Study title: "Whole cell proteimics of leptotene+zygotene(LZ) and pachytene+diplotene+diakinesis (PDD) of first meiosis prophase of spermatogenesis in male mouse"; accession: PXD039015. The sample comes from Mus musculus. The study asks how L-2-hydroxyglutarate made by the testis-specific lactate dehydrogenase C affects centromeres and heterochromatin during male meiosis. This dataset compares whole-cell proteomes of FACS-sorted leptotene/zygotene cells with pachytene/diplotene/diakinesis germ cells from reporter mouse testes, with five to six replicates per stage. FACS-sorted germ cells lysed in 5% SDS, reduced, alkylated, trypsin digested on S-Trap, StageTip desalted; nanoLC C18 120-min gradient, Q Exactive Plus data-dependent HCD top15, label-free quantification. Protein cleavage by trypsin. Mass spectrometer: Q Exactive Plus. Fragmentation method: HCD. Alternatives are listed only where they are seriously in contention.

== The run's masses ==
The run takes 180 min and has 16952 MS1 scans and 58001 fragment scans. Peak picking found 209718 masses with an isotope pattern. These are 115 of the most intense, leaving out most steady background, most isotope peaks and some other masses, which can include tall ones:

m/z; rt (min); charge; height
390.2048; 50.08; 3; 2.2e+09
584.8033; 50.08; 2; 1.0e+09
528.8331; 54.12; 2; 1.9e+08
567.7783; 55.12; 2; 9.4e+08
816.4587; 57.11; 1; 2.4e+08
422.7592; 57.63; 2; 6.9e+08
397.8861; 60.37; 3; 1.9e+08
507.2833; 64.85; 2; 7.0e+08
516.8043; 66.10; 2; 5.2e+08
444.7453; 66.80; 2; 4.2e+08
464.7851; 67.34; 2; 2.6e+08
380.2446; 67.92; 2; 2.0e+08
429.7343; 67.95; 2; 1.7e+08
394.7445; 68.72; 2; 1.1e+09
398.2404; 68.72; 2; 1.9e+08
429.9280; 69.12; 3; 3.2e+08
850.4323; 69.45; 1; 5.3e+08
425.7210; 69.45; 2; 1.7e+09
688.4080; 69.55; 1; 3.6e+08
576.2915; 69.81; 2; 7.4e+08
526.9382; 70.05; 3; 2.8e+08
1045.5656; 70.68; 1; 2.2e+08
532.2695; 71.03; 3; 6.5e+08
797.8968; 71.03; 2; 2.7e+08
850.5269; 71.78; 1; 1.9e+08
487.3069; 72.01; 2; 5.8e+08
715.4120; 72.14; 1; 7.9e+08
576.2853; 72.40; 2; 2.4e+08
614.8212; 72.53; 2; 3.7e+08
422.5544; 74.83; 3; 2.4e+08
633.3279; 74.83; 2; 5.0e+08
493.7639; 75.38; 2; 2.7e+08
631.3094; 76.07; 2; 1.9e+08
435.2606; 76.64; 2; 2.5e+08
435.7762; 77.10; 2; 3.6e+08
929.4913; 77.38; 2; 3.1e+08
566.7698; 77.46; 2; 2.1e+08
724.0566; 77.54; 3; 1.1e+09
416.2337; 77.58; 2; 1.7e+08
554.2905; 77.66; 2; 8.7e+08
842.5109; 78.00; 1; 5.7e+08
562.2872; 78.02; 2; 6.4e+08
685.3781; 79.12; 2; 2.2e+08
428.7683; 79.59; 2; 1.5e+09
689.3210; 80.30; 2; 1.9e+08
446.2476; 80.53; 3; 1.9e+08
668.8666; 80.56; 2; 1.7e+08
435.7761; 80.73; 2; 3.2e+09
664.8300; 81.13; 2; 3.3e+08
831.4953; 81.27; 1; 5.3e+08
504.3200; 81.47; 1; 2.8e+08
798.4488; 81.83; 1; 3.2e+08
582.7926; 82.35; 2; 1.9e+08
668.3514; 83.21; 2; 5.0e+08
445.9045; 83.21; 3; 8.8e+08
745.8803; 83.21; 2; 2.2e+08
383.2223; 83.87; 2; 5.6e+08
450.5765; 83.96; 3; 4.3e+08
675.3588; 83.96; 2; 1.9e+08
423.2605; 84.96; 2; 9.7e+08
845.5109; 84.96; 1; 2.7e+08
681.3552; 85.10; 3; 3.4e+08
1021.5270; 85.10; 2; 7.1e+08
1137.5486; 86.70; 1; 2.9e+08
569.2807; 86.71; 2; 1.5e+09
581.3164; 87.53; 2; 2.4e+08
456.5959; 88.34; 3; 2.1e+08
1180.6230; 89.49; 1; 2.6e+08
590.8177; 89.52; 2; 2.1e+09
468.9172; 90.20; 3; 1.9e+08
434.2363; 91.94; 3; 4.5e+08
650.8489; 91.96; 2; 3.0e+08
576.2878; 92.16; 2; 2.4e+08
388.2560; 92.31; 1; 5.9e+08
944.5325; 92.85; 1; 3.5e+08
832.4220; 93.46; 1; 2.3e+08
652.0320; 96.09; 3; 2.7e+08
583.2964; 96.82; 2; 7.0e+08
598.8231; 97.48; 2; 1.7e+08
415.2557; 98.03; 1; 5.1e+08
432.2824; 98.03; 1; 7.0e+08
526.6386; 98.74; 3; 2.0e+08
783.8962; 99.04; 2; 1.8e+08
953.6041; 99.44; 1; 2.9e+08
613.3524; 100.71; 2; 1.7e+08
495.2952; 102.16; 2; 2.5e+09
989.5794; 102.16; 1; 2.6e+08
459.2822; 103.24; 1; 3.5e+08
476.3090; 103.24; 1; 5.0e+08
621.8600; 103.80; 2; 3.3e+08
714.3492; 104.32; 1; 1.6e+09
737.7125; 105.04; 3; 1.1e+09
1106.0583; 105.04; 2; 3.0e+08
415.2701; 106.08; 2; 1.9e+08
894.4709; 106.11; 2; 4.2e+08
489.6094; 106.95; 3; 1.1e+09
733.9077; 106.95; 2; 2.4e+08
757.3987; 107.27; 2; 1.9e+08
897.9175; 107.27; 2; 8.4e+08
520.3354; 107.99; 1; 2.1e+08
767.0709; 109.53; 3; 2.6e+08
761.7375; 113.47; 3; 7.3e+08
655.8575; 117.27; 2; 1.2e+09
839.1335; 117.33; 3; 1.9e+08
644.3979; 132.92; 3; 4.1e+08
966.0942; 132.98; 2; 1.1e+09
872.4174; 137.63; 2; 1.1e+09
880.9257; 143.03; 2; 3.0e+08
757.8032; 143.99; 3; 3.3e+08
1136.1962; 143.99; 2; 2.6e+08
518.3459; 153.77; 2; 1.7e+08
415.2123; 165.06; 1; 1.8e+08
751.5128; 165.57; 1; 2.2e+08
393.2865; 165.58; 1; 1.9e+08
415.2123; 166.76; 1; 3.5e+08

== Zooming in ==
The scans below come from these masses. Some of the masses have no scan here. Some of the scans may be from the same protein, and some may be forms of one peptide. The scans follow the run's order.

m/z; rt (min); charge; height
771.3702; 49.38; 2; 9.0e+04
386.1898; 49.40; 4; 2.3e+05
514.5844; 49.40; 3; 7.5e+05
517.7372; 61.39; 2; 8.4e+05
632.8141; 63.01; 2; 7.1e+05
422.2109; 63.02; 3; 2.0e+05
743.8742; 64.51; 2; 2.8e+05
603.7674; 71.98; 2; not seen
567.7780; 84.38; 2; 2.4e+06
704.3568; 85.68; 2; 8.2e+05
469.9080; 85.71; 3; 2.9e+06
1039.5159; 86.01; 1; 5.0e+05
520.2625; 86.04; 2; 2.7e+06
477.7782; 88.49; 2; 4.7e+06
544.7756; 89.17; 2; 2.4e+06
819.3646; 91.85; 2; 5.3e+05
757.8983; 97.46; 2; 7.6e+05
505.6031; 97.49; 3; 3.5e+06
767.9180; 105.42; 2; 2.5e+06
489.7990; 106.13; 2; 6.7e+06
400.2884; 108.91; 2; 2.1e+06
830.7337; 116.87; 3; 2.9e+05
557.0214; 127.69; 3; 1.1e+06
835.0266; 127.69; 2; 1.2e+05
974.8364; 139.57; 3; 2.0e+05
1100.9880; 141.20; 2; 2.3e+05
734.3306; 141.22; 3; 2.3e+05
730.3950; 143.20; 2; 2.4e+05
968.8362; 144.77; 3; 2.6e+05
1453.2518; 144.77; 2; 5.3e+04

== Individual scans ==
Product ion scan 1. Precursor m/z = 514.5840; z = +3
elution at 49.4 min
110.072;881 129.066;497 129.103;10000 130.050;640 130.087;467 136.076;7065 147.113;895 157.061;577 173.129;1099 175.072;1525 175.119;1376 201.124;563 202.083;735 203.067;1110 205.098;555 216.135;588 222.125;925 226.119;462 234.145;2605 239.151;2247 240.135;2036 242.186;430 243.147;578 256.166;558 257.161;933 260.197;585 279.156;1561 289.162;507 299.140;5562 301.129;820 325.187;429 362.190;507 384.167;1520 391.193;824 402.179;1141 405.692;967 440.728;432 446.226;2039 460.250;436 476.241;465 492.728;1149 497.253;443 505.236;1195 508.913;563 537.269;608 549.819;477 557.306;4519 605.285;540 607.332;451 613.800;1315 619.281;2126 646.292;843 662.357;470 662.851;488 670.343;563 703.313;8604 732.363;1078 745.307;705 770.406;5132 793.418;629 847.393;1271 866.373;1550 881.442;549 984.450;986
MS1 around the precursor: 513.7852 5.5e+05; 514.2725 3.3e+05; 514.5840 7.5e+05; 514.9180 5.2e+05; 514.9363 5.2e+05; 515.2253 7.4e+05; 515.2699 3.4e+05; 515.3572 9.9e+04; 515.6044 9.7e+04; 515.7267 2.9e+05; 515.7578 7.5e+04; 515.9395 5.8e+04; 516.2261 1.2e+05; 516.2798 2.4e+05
Match: DSINKHDLNNSER, probability 0.99
Assignments: 110.072 [immonium H], 175.072 [a2], 175.119 [y1], 203.067 [b2], 391.193 [y3], 405.692 [b7++], 476.241 [y12+++], 492.728 [y8++], 505.236 [y4], 508.913 [parent-NH3+++], 605.285 [y10-NH3++], 613.800 [y10++], 619.281 [y5], 670.343 [y11++], 732.363 [y6], 847.393 [y7], 984.450 [y8]

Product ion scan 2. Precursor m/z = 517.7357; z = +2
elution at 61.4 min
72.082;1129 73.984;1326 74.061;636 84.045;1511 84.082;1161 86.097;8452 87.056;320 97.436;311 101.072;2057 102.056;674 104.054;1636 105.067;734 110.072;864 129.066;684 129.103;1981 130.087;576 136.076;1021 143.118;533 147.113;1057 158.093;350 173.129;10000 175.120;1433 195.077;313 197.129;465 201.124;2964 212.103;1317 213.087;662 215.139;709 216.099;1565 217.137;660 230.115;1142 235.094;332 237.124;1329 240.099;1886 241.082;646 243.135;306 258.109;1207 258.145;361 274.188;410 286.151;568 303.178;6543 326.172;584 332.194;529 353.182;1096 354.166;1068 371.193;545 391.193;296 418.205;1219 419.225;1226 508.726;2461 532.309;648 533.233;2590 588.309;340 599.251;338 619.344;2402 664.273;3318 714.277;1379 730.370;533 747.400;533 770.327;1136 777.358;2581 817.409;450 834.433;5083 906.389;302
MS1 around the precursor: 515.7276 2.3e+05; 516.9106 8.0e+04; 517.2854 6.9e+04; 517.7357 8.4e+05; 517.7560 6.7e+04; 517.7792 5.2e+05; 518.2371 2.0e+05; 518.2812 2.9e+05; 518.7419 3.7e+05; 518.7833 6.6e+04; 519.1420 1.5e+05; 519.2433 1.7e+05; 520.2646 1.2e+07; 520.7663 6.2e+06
Match: QEIMDDQR, probability 0.99
Assignments: 84.045 [immonium E-H2O], 86.097 [immonium L/I], 101.072 [a1], 102.056 [immonium E], 104.054 [immonium M], 158.093 [y1-NH3], 175.120 [y1], 215.139 [internal-EI-CO], 230.115 [a2], 240.099 [b2-H2O], 241.082 [b2-NH3], 243.135 [internal-EI], 258.109 [b2], 286.151 [y2-NH3], 303.178 [y2], 353.182 [b3-H2O], 354.166 [b3-NH3], 371.193 [b3], 418.205 [y3], 508.726 [parent-H2O++], 533.233 [y4], 599.251 [b5-H2O], 664.273 [y5], 714.277 [b6-H2O], 777.358 [y6]
Another precursor seems to contribute: SISQSISGQK (2+), giving 147.113 [y1], 201.124 [b2], 332.194 [y3], 419.225 [y4], 532.309 [y5], 619.344 [y6], 747.400 [y7], 834.433 [y8]

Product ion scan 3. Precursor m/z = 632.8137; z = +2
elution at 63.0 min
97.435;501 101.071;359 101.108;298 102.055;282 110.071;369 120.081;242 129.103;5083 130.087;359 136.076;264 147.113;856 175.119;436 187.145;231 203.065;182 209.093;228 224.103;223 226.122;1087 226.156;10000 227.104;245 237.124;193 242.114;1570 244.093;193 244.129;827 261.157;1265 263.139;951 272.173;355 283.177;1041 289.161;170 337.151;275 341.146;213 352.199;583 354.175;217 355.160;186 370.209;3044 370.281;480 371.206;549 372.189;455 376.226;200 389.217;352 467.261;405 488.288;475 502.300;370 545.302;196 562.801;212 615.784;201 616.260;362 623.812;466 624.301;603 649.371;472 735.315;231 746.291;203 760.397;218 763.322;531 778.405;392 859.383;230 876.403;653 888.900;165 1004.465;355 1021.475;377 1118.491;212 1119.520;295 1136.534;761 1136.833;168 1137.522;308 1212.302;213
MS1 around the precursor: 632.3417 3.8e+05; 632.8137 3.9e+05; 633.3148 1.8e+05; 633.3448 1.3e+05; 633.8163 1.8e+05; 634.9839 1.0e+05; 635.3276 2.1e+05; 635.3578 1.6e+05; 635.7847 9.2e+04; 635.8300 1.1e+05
Match: KDNEEFLQNK, probability 0.99
Assignments: 101.071 [immonium Q], 101.108 [a1], 102.055 [immonium E], 120.081 [immonium F], 129.103 [y1-H2O], 130.087 [y1-NH3], 147.113 [y1], 226.122 [b2-H2O], 227.104 [b2-NH3], 244.129 [b2], 261.157 [y2], 341.146 [b3-NH3], 371.206 [y3-H2O], 372.189 [y3-NH3], 389.217 [y3], 502.300 [y4], 616.260 [b5], 623.812 [parent-H2O++], 624.301 [parent-NH3++], 649.371 [y5], 746.291 [b6-NH3], 760.397 [y6-H2O], 763.322 [b6], 778.405 [y6], 859.383 [b7-NH3], 876.403 [b7], 1004.465 [b8], 1021.475 [y8], 1118.491 [b9], 1136.534 [y9]

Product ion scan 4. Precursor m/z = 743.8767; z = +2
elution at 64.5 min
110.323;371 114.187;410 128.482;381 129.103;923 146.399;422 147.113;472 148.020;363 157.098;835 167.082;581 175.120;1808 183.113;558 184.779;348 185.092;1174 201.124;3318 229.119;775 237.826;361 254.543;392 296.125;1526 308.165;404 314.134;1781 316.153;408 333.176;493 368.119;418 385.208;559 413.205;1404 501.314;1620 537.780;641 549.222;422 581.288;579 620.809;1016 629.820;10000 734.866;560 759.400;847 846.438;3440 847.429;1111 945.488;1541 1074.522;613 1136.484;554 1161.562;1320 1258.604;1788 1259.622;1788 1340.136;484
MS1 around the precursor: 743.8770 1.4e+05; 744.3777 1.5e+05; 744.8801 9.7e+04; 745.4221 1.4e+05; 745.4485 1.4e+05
Match: EVPSEVSEEPTKR, probability 0.99
Assignments: 157.098 [internal-PS-CO], 167.082 [internal-PS-H2O], 175.120 [y1], 185.092 [internal-PS], 201.124 [a2], 229.119 [b2], 296.125 [internal-PSE-H2O], 308.165 [b3-H2O], 314.134 [internal-PSE], 316.153 [internal-SEV], 385.208 [a4], 413.205 [b4], 501.314 [y4], 537.780 [y9++], 581.288 [y10++], 620.809 [y11-H2O++], 629.820 [y11++], 734.866 [parent-H2O++], 759.400 [y6], 846.438 [y7], 945.488 [y8], 1074.522 [y9], 1161.562 [y10], 1258.604 [y11]

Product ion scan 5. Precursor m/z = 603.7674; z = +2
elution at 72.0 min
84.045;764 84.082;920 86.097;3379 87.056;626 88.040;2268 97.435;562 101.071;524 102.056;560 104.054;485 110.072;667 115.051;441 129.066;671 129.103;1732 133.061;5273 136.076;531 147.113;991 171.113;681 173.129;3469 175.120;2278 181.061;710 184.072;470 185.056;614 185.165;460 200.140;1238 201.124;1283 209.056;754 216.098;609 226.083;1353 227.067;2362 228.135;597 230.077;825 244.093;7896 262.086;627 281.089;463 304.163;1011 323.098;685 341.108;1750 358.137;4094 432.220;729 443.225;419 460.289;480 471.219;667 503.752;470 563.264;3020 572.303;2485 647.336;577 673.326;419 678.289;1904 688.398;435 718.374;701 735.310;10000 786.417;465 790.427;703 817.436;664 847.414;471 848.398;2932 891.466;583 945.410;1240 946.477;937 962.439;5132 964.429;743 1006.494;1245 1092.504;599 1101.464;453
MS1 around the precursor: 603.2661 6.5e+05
Match: DQNLGDMQER picked at isotope +1, probability 0.99
Assignments: 84.045 [immonium E-H2O], 86.097 [immonium L/I], 87.056 [immonium N], 88.040 [a1], 101.071 [immonium Q], 102.056 [immonium E], 104.054 [immonium M], 171.113 [internal-LG], 175.120 [y1], 200.140 [internal-NL-CO], 216.098 [a2], 226.083 [b2-H2O], 227.067 [b2-NH3], 228.135 [internal-NL], 244.093 [b2], 304.163 [y2], 341.108 [b3-NH3], 358.137 [b3], 432.220 [y3], 443.225 [a4], 471.219 [b4], 563.264 [y4], 678.289 [y5], 735.310 [y6], 848.398 [y7], 945.410 [y8-NH3], 962.439 [y8]

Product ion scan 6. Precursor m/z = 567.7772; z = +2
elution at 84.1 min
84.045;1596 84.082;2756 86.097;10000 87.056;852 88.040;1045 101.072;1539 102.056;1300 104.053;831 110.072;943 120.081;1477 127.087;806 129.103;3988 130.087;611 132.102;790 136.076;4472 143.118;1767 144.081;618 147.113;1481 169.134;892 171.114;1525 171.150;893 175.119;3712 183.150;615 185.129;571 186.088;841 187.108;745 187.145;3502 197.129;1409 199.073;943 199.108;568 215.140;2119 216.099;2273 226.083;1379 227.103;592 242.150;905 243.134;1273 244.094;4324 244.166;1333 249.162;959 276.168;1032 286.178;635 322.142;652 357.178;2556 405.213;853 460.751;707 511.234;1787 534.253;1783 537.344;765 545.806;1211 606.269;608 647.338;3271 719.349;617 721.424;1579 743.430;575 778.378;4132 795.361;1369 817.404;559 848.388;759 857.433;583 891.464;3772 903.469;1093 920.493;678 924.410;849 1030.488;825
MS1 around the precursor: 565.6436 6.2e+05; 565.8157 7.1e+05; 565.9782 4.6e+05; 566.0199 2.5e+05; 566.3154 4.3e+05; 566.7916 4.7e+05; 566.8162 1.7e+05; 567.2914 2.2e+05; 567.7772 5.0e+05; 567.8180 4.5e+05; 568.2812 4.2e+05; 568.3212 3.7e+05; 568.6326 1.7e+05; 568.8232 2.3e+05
Match: NELMLEETR, probability 0.99
Assignments: 84.045 [immonium E-H2O], 86.097 [immonium L/I], 87.056 [a1], 102.056 [immonium E], 104.053 [immonium M], 175.119 [y1], 215.140 [internal-EL-CO], 216.099 [a2], 226.083 [b2-H2O], 243.134 [internal-EL], 244.094 [b2], 276.168 [y2], 357.178 [b3], 405.213 [y3], 534.253 [y4], 647.338 [y5], 778.378 [y6], 891.464 [y7]

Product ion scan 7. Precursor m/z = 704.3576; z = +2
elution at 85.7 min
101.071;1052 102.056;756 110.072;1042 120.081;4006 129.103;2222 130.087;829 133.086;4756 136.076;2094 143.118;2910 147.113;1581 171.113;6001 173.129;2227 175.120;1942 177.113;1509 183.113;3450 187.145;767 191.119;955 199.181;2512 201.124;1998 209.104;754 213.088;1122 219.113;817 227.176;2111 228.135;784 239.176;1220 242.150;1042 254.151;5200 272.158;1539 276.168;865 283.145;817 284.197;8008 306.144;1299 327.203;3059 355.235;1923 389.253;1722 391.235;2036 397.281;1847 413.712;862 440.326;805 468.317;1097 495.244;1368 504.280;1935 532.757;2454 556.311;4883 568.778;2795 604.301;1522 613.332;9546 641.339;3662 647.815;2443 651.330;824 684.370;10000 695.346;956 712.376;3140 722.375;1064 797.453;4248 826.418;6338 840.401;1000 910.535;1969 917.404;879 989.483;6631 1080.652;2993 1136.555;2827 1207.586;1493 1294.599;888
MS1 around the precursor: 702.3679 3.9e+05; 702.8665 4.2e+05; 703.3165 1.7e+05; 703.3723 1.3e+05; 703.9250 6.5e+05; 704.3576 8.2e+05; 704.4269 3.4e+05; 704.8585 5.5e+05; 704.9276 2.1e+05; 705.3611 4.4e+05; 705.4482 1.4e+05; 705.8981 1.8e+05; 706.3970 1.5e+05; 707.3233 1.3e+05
Match: LSAFYNAHDLTR, probability 0.99
Assignments: 110.072 [immonium H], 120.081 [immonium F], 136.076 [immonium Y], 173.129 [a2], 175.120 [y1], 183.113 [b2-H2O], 201.124 [b2], 254.151 [b3-H2O], 272.158 [b3], 276.168 [y2], 306.144 [internal-SAF], 389.253 [y3], 413.712 [y7++], 495.244 [y8++], 504.280 [y4], 568.778 [y9++], 604.301 [y10++], 641.339 [y5], 647.815 [y11++], 695.346 [parent-H2O++], 712.376 [y6], 826.418 [y7], 989.483 [y8], 1136.555 [y9], 1207.586 [y10]

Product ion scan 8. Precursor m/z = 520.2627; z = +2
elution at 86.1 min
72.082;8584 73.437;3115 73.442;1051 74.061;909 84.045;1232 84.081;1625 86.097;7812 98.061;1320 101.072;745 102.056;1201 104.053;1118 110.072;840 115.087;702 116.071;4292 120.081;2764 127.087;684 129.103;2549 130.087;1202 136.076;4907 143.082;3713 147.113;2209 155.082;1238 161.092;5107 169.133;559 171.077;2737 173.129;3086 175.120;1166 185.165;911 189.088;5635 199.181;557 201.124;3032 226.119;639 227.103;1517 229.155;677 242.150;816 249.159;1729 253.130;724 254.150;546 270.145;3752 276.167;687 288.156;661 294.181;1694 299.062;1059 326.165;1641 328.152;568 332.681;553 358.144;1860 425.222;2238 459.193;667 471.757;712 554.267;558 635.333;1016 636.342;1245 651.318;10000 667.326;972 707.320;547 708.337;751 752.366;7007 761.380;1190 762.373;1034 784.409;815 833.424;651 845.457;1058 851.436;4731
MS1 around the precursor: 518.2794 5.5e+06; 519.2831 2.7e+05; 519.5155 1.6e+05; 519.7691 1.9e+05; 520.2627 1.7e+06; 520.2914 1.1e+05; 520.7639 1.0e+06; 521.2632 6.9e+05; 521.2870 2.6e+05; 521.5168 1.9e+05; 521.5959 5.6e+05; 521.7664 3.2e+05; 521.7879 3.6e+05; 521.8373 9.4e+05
Match: STVTPEMFK, probability 0.99
Assignments: 72.082 [immonium V], 74.061 [immonium T], 84.045 [immonium E-H2O], 84.081 [immonium K-NH3], 102.056 [immonium E], 104.053 [immonium M], 120.081 [immonium F], 129.103 [y1-H2O], 130.087 [y1-NH3], 147.113 [y1], 161.092 [a2], 171.077 [b2-H2O], 173.129 [internal-TV-CO], 189.088 [b2], 201.124 [internal-TV], 227.103 [internal-PE], 270.145 [b3-H2O], 288.156 [b3], 294.181 [y2], 326.165 [y5++], 328.152 [internal-TPE], 358.144 [internal-PEM], 425.222 [y3], 459.193 [internal-TPEM], 554.267 [y4], 651.318 [y5], 752.366 [y6], 833.424 [y7-H2O], 851.436 [y7]

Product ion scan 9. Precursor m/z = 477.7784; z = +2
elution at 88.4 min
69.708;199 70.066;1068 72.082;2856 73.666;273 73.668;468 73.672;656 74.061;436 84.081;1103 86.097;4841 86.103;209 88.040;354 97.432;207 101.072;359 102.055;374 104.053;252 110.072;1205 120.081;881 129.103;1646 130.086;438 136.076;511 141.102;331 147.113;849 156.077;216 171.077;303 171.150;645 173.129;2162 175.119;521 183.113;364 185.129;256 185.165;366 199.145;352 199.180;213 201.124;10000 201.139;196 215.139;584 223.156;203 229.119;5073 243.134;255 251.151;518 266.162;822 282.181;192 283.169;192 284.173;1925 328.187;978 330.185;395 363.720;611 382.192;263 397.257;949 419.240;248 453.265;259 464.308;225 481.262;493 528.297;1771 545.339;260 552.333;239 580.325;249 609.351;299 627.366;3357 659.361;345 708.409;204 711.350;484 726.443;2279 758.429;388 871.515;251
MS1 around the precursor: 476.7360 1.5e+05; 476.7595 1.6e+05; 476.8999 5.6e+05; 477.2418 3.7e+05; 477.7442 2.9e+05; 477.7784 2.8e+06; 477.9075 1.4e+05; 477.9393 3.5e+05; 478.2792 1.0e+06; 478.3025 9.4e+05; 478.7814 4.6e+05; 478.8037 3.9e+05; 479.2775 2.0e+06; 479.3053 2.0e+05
Match: DLVVMLHK, probability 0.99
Assignments: 72.082 [immonium V], 84.081 [immonium K-NH3], 86.097 [immonium L/I], 88.040 [a1], 104.053 [immonium M], 110.072 [immonium H], 129.103 [y1-H2O], 130.086 [y1-NH3], 147.113 [y1], 171.150 [internal-VV-CO], 199.145 [internal-VV], 201.124 [a2], 223.156 [internal-LH-CO], 229.119 [b2], 251.151 [internal-LH], 266.162 [y2-H2O], 284.173 [y2], 328.187 [b3], 330.185 [internal-VVM], 363.720 [y6++], 382.192 [internal-MLH], 397.257 [y3], 481.262 [internal-VMLH], 528.297 [y4], 627.366 [y5], 726.443 [y6]

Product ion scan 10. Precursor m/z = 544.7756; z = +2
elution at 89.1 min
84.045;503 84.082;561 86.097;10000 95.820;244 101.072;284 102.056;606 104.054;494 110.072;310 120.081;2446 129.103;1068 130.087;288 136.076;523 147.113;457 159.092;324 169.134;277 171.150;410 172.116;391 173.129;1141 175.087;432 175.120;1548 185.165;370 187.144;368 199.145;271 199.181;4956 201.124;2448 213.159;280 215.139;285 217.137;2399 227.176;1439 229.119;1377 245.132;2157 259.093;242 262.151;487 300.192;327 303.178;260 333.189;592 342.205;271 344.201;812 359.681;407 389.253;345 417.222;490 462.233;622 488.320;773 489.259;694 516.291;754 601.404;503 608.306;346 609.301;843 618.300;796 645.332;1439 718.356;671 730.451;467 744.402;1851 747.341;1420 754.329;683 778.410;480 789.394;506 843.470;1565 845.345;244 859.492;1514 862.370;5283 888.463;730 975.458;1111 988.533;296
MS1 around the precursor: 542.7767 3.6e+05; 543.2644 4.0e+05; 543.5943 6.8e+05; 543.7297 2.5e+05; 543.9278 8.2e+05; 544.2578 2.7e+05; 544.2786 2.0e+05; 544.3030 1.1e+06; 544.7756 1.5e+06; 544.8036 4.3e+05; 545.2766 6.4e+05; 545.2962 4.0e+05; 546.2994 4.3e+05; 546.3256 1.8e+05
Match: LLDEEWQR, probability 0.99
Assignments: 84.045 [immonium E-H2O], 86.097 [immonium L/I], 101.072 [immonium Q], 102.056 [immonium E], 159.092 [immonium W], 175.120 [y1], 199.181 [a2], 201.124 [internal-LD-CO], 227.176 [b2], 229.119 [internal-LD], 259.093 [internal-EE], 303.178 [y2], 342.205 [b3], 489.259 [y3], 618.300 [y4], 747.341 [y5], 845.345 [y6-NH3], 862.370 [y6], 975.458 [y7]
Another precursor seems to contribute: MLVVEVANGR (2+), giving 245.132 [b2], 344.201 [b3], 417.222 [y4], 516.291 [y5], 645.332 [y6], 744.402 [y7], 843.470 [y8]

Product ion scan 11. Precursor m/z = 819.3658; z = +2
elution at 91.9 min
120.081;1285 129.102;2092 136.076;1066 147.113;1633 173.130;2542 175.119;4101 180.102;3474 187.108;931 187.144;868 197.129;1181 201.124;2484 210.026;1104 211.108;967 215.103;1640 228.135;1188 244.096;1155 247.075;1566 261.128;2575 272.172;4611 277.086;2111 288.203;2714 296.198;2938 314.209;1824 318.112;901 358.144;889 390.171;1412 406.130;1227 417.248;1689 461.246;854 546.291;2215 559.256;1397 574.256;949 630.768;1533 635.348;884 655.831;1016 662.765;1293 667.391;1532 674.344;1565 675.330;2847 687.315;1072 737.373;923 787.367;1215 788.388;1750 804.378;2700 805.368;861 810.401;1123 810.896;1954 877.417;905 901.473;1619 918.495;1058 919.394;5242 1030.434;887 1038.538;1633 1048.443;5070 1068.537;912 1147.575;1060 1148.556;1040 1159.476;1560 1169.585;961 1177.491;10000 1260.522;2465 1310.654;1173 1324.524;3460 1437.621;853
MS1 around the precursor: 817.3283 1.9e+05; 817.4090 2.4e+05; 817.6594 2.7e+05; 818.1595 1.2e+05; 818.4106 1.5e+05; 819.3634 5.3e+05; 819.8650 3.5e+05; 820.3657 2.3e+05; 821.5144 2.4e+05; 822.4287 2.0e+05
Match: LSLM(ox)EEDEEEELR, probability 0.99
Assignments: 173.130 [a2], 175.119 [y1], 201.124 [b2], 261.128 [internal-LM(ox)], 277.086 [internal-M(ox)E], 288.203 [y2], 296.198 [b3-H2O], 314.209 [b3], 390.171 [internal-LM(ox)E], 406.130 [internal-M(ox)EE], 417.248 [y3], 461.246 [b4], 546.291 [y4], 630.768 [y10-CH4SO++], 662.765 [y10++], 675.330 [y5], 787.367 [parent-CH4SO++], 804.378 [y6], 919.394 [y7], 1030.434 [y8-H2O], 1048.443 [y8], 1159.476 [y9-H2O], 1177.491 [y9], 1260.522 [y10-CH4SO], 1324.524 [y10], 1437.621 [y11]

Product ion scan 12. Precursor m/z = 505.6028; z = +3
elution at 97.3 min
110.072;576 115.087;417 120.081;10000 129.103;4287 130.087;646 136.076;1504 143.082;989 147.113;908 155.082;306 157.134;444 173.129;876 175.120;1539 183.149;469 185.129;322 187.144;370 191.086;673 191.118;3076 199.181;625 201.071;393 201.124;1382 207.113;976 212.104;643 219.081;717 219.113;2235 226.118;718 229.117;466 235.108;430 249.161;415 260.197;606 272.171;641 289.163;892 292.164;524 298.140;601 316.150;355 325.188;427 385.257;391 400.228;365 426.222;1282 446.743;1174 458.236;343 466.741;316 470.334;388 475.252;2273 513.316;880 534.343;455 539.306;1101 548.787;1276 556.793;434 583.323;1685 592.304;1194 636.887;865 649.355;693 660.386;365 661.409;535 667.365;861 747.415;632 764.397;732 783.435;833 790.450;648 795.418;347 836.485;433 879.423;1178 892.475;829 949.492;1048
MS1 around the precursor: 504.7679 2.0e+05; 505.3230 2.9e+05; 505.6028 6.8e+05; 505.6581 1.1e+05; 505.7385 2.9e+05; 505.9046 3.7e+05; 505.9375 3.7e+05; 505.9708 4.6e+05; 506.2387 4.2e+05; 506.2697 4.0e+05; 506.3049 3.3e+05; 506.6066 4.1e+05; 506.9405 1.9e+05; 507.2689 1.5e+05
Match: FALSFGPQQLHNR, probability 0.99
Assignments: 110.072 [immonium H], 120.081 [immonium F], 155.082 [internal-GP], 157.134 [internal-AL-CO], 173.129 [internal-LS-CO], 175.120 [y1], 185.129 [internal-AL], 191.118 [a2], 201.124 [internal-LS], 207.113 [internal-SF-CO], 219.113 [b2], 226.118 [internal-PQ], 235.108 [internal-SF], 289.163 [y2], 426.222 [y3], 446.743 [y7++], 466.741 [y8-NH3++], 475.252 [y8++], 539.306 [y4], 548.787 [y9++], 592.304 [y10++], 667.365 [y5], 795.418 [y6], 892.475 [y7], 949.492 [y8]

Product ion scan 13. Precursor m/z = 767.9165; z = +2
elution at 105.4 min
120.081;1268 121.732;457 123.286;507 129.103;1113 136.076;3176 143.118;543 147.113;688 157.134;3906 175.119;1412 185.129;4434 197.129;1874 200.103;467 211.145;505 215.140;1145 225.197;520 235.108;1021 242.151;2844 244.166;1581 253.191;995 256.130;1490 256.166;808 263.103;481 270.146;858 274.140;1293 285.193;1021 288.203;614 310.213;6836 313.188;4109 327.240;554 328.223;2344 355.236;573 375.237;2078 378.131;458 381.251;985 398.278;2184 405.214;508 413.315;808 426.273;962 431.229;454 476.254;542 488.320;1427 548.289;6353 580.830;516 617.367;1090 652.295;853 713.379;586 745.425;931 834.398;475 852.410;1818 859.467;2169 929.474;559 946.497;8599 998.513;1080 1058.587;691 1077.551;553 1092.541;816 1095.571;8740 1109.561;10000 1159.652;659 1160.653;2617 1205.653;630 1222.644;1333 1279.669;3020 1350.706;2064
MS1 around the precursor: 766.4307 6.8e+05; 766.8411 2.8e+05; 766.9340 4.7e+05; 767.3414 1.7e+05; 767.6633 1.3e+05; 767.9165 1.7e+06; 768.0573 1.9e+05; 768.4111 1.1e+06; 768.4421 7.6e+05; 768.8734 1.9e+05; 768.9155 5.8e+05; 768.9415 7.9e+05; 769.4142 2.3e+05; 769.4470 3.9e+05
Match: ALAGLYSNQELSLR, probability 0.99
Assignments: 136.076 [immonium Y], 157.134 [a2], 175.119 [y1], 185.129 [b2], 242.151 [internal-LAG], 256.166 [b3], 285.193 [a4], 288.203 [y2], 313.188 [b4], 355.236 [internal-LAGL], 375.237 [y3], 398.278 [a5], 405.214 [internal-AGLY], 426.273 [b5], 488.320 [y4], 617.367 [y5], 745.425 [y6], 859.467 [y7], 929.474 [y8-NH3], 946.497 [y8], 1092.541 [y9-NH3], 1109.561 [y9], 1222.644 [y10], 1279.669 [y11], 1350.706 [y12]

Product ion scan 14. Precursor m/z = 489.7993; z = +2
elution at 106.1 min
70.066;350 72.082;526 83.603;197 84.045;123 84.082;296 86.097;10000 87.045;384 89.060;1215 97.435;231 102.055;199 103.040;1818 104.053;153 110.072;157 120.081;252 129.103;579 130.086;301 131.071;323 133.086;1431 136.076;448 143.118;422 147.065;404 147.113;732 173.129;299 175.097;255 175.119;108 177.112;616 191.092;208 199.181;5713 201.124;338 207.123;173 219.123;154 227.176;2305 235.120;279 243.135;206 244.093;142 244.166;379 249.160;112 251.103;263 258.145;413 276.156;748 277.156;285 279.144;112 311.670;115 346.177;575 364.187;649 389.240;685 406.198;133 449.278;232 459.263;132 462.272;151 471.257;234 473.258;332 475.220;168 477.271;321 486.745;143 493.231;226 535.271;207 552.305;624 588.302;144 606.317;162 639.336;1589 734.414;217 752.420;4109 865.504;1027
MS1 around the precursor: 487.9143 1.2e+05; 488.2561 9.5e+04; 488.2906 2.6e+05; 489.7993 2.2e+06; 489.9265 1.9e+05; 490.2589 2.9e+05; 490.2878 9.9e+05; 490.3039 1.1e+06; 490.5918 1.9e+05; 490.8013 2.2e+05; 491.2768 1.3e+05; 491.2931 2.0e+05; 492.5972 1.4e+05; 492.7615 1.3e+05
Match: LLLSYLEK, probability 0.99
Assignments: 84.045 [immonium E-H2O], 84.082 [immonium K-NH3], 86.097 [immonium L/I], 102.055 [immonium E], 129.103 [y1-H2O], 130.086 [y1-NH3], 136.076 [immonium Y], 147.113 [y1], 173.129 [internal-LS-CO], 199.181 [a2], 201.124 [internal-LS], 227.176 [b2], 243.135 [internal-LE], 249.160 [internal-YL-CO], 251.103 [internal-SY], 258.145 [y2-H2O], 276.156 [y2], 277.156 [internal-YL], 346.177 [internal-LSY-H2O], 364.187 [internal-LSY], 389.240 [y3], 406.198 [internal-YLE], 477.271 [internal-LLSY], 493.231 [internal-SYLE], 552.305 [y4], 639.336 [y5], 734.414 [y6-H2O], 752.420 [y6], 865.504 [y7]

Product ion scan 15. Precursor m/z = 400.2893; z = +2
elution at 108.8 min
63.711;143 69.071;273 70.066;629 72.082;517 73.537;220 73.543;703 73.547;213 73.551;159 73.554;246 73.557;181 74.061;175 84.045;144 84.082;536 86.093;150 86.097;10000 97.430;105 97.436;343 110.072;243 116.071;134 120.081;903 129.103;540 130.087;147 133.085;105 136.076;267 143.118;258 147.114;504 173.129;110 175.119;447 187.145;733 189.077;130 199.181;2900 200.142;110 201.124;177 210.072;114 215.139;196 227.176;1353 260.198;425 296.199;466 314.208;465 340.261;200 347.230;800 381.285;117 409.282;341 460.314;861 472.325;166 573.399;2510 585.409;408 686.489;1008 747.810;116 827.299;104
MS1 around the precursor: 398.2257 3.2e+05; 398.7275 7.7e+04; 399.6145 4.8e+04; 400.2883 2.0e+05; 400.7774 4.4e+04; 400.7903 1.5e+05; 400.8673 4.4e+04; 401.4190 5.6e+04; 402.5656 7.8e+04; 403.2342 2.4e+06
Match: ILLLSLK, probability 0.95
Assignments: 84.082 [immonium K-NH3], 86.097 [immonium L/I], 129.103 [y1-H2O], 130.087 [y1-NH3], 147.114 [y1], 173.129 [internal-LS-CO], 199.181 [a2], 201.124 [internal-LS], 227.176 [b2], 260.198 [y2], 296.199 [internal-LLS-H2O], 314.208 [internal-LLS], 340.261 [b3], 347.230 [y3], 460.314 [y4], 573.399 [y5], 686.489 [y6]

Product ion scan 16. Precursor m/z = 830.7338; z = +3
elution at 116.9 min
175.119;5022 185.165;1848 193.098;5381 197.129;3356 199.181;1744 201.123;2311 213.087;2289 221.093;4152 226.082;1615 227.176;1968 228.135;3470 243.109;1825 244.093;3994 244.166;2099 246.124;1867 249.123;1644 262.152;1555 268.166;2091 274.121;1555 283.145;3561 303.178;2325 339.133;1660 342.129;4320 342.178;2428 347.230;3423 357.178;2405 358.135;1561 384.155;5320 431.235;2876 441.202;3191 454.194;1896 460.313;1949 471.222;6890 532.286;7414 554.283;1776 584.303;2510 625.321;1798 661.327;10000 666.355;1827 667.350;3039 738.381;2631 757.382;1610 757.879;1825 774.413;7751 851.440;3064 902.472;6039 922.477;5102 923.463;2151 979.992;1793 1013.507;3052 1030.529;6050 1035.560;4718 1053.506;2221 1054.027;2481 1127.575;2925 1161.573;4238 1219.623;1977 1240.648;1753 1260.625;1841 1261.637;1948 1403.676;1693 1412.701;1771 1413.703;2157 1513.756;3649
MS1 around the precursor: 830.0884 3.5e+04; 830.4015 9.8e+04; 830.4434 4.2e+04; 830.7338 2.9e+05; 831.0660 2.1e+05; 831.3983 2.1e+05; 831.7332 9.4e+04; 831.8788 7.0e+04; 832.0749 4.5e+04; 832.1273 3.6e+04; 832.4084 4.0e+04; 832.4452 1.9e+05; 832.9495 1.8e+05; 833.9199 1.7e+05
Match: INNEIDQLM(ox)NQMQQIETQQR, probability 0.99
Assignments: 175.119 [y1], 226.082 [internal-NE-H2O], 228.135 [b2], 243.109 [internal-NQ], 244.093 [internal-NE], 303.178 [y2], 342.178 [b3], 357.178 [internal-NEI], 358.135 [internal-NNE], 431.235 [y3], 454.194 [b4-NH3], 471.222 [b4], 532.286 [y4], 584.303 [b5], 661.327 [y5], 757.382 [y6-NH3], 774.413 [y6], 902.472 [y7], 1013.507 [y8-NH3], 1030.529 [y8], 1161.573 [y9], 1403.676 [y11]

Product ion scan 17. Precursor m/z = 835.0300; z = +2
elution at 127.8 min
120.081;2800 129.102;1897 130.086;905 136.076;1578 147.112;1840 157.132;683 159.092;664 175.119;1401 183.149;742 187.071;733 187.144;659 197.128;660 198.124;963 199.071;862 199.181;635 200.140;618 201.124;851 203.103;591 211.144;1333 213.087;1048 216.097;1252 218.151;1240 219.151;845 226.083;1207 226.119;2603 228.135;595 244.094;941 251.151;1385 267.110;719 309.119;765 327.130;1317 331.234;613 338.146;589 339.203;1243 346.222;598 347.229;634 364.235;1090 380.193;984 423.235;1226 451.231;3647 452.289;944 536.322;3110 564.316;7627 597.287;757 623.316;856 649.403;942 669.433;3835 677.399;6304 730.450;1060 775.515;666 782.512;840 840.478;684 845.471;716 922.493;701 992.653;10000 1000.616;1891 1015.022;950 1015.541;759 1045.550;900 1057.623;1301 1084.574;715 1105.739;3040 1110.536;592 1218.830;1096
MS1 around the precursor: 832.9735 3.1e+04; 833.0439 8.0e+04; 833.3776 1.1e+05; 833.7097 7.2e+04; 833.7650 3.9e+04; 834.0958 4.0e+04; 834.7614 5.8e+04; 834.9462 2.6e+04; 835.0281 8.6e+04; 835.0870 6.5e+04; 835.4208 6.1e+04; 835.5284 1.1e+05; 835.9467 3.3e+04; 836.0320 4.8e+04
Match: LAEHLIPLLPQLLAK, probability 0.99
Assignments: 129.102 [y1-H2O], 130.086 [y1-NH3], 147.112 [y1], 157.132 [a2], 183.149 [internal-IP-CO], 198.124 [internal-PQ-CO], 200.140 [y2-H2O], 201.124 [y2-NH3], 211.144 [internal-IP], 218.151 [y2], 226.119 [internal-PQ], 251.151 [internal-HL], 267.110 [internal-EH], 331.234 [y3], 338.146 [internal-AEH], 339.203 [internal-LPQ], 364.235 [internal-HLI], 380.193 [internal-EHL], 423.235 [a4], 451.231 [b4], 452.289 [internal-LLPQ], 536.322 [a5], 564.316 [b5], 649.403 [a6], 669.433 [y6], 677.399 [b6], 782.512 [y7], 992.653 [y9], 1000.616 [b9], 1105.739 [y10], 1218.830 [y11]

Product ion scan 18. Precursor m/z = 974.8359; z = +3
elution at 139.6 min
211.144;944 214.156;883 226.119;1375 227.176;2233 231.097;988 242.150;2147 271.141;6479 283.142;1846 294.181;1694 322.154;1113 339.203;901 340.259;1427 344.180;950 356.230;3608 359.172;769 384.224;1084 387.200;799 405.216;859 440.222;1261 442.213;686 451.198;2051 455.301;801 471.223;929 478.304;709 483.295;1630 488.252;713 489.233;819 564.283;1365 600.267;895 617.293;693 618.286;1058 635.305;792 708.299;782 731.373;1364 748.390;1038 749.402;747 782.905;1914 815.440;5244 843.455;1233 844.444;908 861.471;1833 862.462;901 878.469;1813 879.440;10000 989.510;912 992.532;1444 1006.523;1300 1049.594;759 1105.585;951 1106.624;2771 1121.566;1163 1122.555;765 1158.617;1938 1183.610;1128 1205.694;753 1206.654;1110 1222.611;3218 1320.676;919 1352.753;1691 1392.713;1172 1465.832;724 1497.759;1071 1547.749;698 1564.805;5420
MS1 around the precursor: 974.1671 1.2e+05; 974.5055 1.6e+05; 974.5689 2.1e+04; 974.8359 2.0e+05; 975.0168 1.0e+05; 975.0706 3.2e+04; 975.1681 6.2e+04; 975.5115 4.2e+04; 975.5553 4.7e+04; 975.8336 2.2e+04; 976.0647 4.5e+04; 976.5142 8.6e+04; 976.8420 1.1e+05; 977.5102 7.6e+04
Match: QLYTELIQEQGPQGLTELPAFIEM(ox)R picked at isotope +2, probability 0.95
Assignments: 214.156 [a2], 242.150 [b2], 283.142 [internal-QGP], 322.154 [y2], 344.180 [internal-TEL], 387.200 [b3-H2O], 405.216 [b3], 440.222 [y7++], 451.198 [y3], 488.252 [b4-H2O], 489.233 [b4-NH3], 564.283 [y4], 617.293 [b5-H2O], 635.305 [b5], 748.390 [b6], 815.440 [y7-CH4SO], 843.455 [b7-H2O], 844.444 [b7-NH3], 861.471 [b7], 879.440 [y7], 992.532 [y8], 1121.566 [y9], 1158.617 [y10-CH4SO], 1222.611 [y10], 1392.713 [y12]

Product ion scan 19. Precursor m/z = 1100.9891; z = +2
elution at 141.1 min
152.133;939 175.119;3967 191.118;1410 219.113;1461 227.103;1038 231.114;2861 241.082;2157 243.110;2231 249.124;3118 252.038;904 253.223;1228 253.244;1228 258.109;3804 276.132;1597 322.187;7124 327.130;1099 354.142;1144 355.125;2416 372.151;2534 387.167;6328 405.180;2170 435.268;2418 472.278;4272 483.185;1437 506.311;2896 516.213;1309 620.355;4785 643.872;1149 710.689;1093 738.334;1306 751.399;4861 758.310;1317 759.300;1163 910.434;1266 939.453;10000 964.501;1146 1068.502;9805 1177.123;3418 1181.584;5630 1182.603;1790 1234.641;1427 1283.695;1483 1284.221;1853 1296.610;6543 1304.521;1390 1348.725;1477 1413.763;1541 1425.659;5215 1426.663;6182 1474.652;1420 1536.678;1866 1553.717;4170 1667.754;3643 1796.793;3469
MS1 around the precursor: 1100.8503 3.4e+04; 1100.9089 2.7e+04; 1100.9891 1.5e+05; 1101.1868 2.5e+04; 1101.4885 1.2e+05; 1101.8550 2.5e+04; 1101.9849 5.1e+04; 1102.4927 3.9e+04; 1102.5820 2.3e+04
Match: EFQENQEDIEGMMNAIFR, probability 0.98
Assignments: 175.119 [y1], 243.110 [internal-NQ], 249.124 [a2], 258.109 [internal-QE], 322.187 [y2], 354.142 [internal-QEN-H2O], 372.151 [internal-QEN], 387.167 [b3-H2O], 405.180 [b3], 435.268 [y3], 506.311 [y4], 516.213 [b4-H2O], 620.355 [y5], 751.399 [y6], 758.310 [b6-H2O], 759.300 [b6-NH3], 939.453 [y8], 1068.502 [y9], 1181.584 [y10], 1296.610 [y11], 1425.659 [y12], 1426.663 [y12 iso1], 1536.678 [y13-NH3], 1553.717 [y13], 1667.754 [y14], 1796.793 [y15]

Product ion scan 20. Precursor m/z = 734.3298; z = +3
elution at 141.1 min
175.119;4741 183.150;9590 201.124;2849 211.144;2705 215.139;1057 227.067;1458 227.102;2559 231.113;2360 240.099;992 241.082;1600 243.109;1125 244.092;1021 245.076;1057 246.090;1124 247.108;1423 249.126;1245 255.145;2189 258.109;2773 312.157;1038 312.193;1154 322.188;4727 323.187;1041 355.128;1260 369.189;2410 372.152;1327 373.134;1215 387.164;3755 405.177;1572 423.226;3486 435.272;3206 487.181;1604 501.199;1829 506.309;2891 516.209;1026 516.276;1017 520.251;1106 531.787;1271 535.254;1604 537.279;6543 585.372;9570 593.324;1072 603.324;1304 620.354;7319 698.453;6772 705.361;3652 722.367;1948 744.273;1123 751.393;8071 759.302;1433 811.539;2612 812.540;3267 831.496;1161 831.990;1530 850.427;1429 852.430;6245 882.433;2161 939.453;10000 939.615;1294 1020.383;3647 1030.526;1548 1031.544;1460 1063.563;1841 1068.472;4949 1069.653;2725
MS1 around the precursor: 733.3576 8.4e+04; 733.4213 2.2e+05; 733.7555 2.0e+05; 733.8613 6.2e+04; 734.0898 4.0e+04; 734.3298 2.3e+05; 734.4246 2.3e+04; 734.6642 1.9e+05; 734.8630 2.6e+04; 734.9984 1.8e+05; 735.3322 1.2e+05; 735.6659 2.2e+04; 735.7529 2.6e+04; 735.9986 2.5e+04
The same neutral mass as scan 19, in a different charge state and at about the same time. Recurring here: scan 19's b3, y1, y2, y3, y4, y5, y6 and y8.
Match: EFQENQEDIEGMMNAIFR, probability 0.90; alternatively EQFENQEDIEGMMNAIFR, probability 0.05
Assignments for the leading candidate: 175.119 [y1], 249.126 [a2], 322.188 [y2], 355.128 [internal-QED-H2O], 372.152 [internal-QEN], 373.134 [internal-QED], 387.164 [b3-H2O], 405.177 [b3], 435.272 [y3], 487.181 [internal-NQED], 506.309 [y4], 516.209 [b4-H2O], 603.324 [y5-NH3], 620.354 [y5], 751.393 [y6], 759.302 [b6-NH3], 882.433 [y7], 939.453 [y8], 1020.383 [b8]

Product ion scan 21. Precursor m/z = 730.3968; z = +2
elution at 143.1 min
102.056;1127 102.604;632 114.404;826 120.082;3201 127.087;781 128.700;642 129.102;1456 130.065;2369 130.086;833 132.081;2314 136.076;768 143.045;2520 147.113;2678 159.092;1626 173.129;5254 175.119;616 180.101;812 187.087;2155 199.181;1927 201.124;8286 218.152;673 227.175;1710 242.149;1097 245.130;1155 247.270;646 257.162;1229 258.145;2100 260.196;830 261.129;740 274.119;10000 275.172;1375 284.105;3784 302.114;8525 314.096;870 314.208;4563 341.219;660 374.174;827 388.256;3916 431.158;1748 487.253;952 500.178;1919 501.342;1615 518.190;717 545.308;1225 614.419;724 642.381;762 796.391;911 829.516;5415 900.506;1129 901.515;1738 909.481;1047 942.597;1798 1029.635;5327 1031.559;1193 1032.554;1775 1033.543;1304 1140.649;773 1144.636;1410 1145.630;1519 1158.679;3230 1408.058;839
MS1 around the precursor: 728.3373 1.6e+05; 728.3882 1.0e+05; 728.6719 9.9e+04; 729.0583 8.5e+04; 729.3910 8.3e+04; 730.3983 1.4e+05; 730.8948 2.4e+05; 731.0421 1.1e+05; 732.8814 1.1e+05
Match: DWESLTNLLLQK, probability 0.99
Assignments: 102.056 [immonium E], 129.102 [y1-H2O], 130.086 [y1-NH3], 147.113 [y1], 159.092 [immonium W], 173.129 [internal-SL-CO], 199.181 [internal-LL-CO], 201.124 [internal-SL], 227.175 [internal-LL], 242.149 [internal-LQ], 257.162 [y2-H2O], 258.145 [y2-NH3], 274.119 [a2], 275.172 [y2], 284.105 [b2-H2O], 302.114 [b2], 341.219 [internal-NLL], 388.256 [y3], 431.158 [b3], 500.178 [b4-H2O], 501.342 [y4], 518.190 [b4], 829.516 [y7], 942.597 [y8], 1029.635 [y9], 1158.679 [y10]

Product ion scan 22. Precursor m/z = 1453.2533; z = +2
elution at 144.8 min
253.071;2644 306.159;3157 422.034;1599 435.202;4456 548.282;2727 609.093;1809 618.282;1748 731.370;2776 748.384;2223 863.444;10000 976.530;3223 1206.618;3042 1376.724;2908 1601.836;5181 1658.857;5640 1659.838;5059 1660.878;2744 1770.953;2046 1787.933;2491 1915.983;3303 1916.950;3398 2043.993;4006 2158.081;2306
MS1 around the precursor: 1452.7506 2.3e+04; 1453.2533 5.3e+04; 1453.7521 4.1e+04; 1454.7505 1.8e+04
Match: QLYTELIQEQGPQGLTELPAFIEMR picked at isotope +1, probability 0.95
Assignments: 306.159 [y2], 435.202 [y3], 548.282 [y4], 618.282 [b5-NH3], 748.384 [b6], 863.444 [y7], 976.530 [y8], 1206.618 [y10], 1376.724 [y12], 1601.836 [y14], 1658.857 [y15]

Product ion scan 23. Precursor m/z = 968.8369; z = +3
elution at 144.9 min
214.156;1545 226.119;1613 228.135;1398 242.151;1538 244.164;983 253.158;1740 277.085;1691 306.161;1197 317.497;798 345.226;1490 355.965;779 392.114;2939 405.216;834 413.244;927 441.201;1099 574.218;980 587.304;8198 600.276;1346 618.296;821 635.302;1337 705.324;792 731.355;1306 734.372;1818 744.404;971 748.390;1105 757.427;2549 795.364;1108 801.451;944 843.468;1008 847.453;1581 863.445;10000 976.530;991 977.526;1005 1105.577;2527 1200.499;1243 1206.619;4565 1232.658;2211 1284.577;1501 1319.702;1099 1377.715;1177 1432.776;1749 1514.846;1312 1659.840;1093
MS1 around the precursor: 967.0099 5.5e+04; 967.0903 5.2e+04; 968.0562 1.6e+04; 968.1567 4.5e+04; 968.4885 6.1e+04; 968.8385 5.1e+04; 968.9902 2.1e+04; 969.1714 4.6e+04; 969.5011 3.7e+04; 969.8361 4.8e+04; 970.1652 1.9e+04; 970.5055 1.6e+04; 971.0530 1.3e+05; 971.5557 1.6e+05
Match: QLYTELIQEQGPQGLTELPAFIEMR, probability 0.90
Assignments: 214.156 [a2], 242.151 [b2], 306.161 [y2], 405.216 [b3], 635.302 [b5], 731.355 [b6-NH3], 748.390 [b6], 843.468 [b7-H2O], 863.445 [y7], 976.530 [y8], 977.526 [y8 iso1], 1105.577 [y9], 1206.619 [y10], 1319.702 [y11]

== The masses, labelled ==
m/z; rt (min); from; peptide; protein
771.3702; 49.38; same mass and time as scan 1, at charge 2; DSINKHDLNNSER; Esf1
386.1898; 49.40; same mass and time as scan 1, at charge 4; DSINKHDLNNSER; Esf1
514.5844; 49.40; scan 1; DSINKHDLNNSER; Esf1
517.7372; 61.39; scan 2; QEIMDDQR; Esf1
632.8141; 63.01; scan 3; KDNEEFLQNK; Esf1
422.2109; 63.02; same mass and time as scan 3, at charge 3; KDNEEFLQNK; Esf1
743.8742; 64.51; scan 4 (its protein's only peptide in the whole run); EVPSEVSEEPTKR; Uri1 (rests on one peptide)
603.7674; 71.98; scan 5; DQNLGDMQER picked at isotope +1; Stag3
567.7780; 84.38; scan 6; NELMLEETR; Dcaf6
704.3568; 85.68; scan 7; LSAFYNAHDLTR; Stag3
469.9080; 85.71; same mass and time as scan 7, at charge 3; LSAFYNAHDLTR; Stag3
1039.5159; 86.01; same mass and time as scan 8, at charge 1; STVTPEMFK; Stag3
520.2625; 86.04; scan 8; STVTPEMFK; Stag3
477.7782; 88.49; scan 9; DLVVMLHK; Stag3
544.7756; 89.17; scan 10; LLDEEWQR; Stag3
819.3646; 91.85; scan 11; LSLM(ox)EEDEEEELR; Stag3
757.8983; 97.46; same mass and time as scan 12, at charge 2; FALSFGPQQLHNR; Stag3
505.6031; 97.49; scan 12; FALSFGPQQLHNR; Stag3
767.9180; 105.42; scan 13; ALAGLYSNQELSLR; Stag3
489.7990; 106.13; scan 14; LLLSYLEK; Stag3
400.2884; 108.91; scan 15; ILLLSLK; Stag3 (or a close relative)
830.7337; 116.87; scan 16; INNEIDQLM(ox)NQMQQIETQQR; Smc3
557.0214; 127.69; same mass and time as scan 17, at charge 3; LAEHLIPLLPQLLAK; Stag3
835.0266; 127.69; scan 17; LAEHLIPLLPQLLAK; Stag3
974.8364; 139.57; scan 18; QLYTELIQEQGPQGLTELPAFIEM(ox)R picked at isotope +2; Stag3
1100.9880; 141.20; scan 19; EFQENQEDIEGMMNAIFR; Stag3
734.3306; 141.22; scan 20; EFQENQEDIEGMMNAIFR; Stag3
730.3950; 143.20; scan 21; DWESLTNLLLQK; Stag3
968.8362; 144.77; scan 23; QLYTELIQEQGPQGLTELPAFIEMR; Stag3
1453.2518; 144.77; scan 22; QLYTELIQEQGPQGLTELPAFIEMR picked at isotope +1; Stag3

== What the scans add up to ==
- Scans 1, 2 and 3: 3 peptides of ESF1 homolog (Esf1, Q3V1V3). These scans cover residues 5-12, 126-138 and 159-168 of its 845 residues.
- Scans 5, 7, 8, 9, 10, 11, 12, 13, 14, 15, 17, 18, 19, 20, 21, 22 and 23: 14 peptides of Cohesin subunit SA-3 (Stag3, O70576). These scans cover residues 160-168, 304-321, 381-394, 526-547, 591-605, 721-732, 941-972, 978-998, 1040-1047 and 1191-1211 of its 1240 residues. 1 of the peptides could also come from a close relative.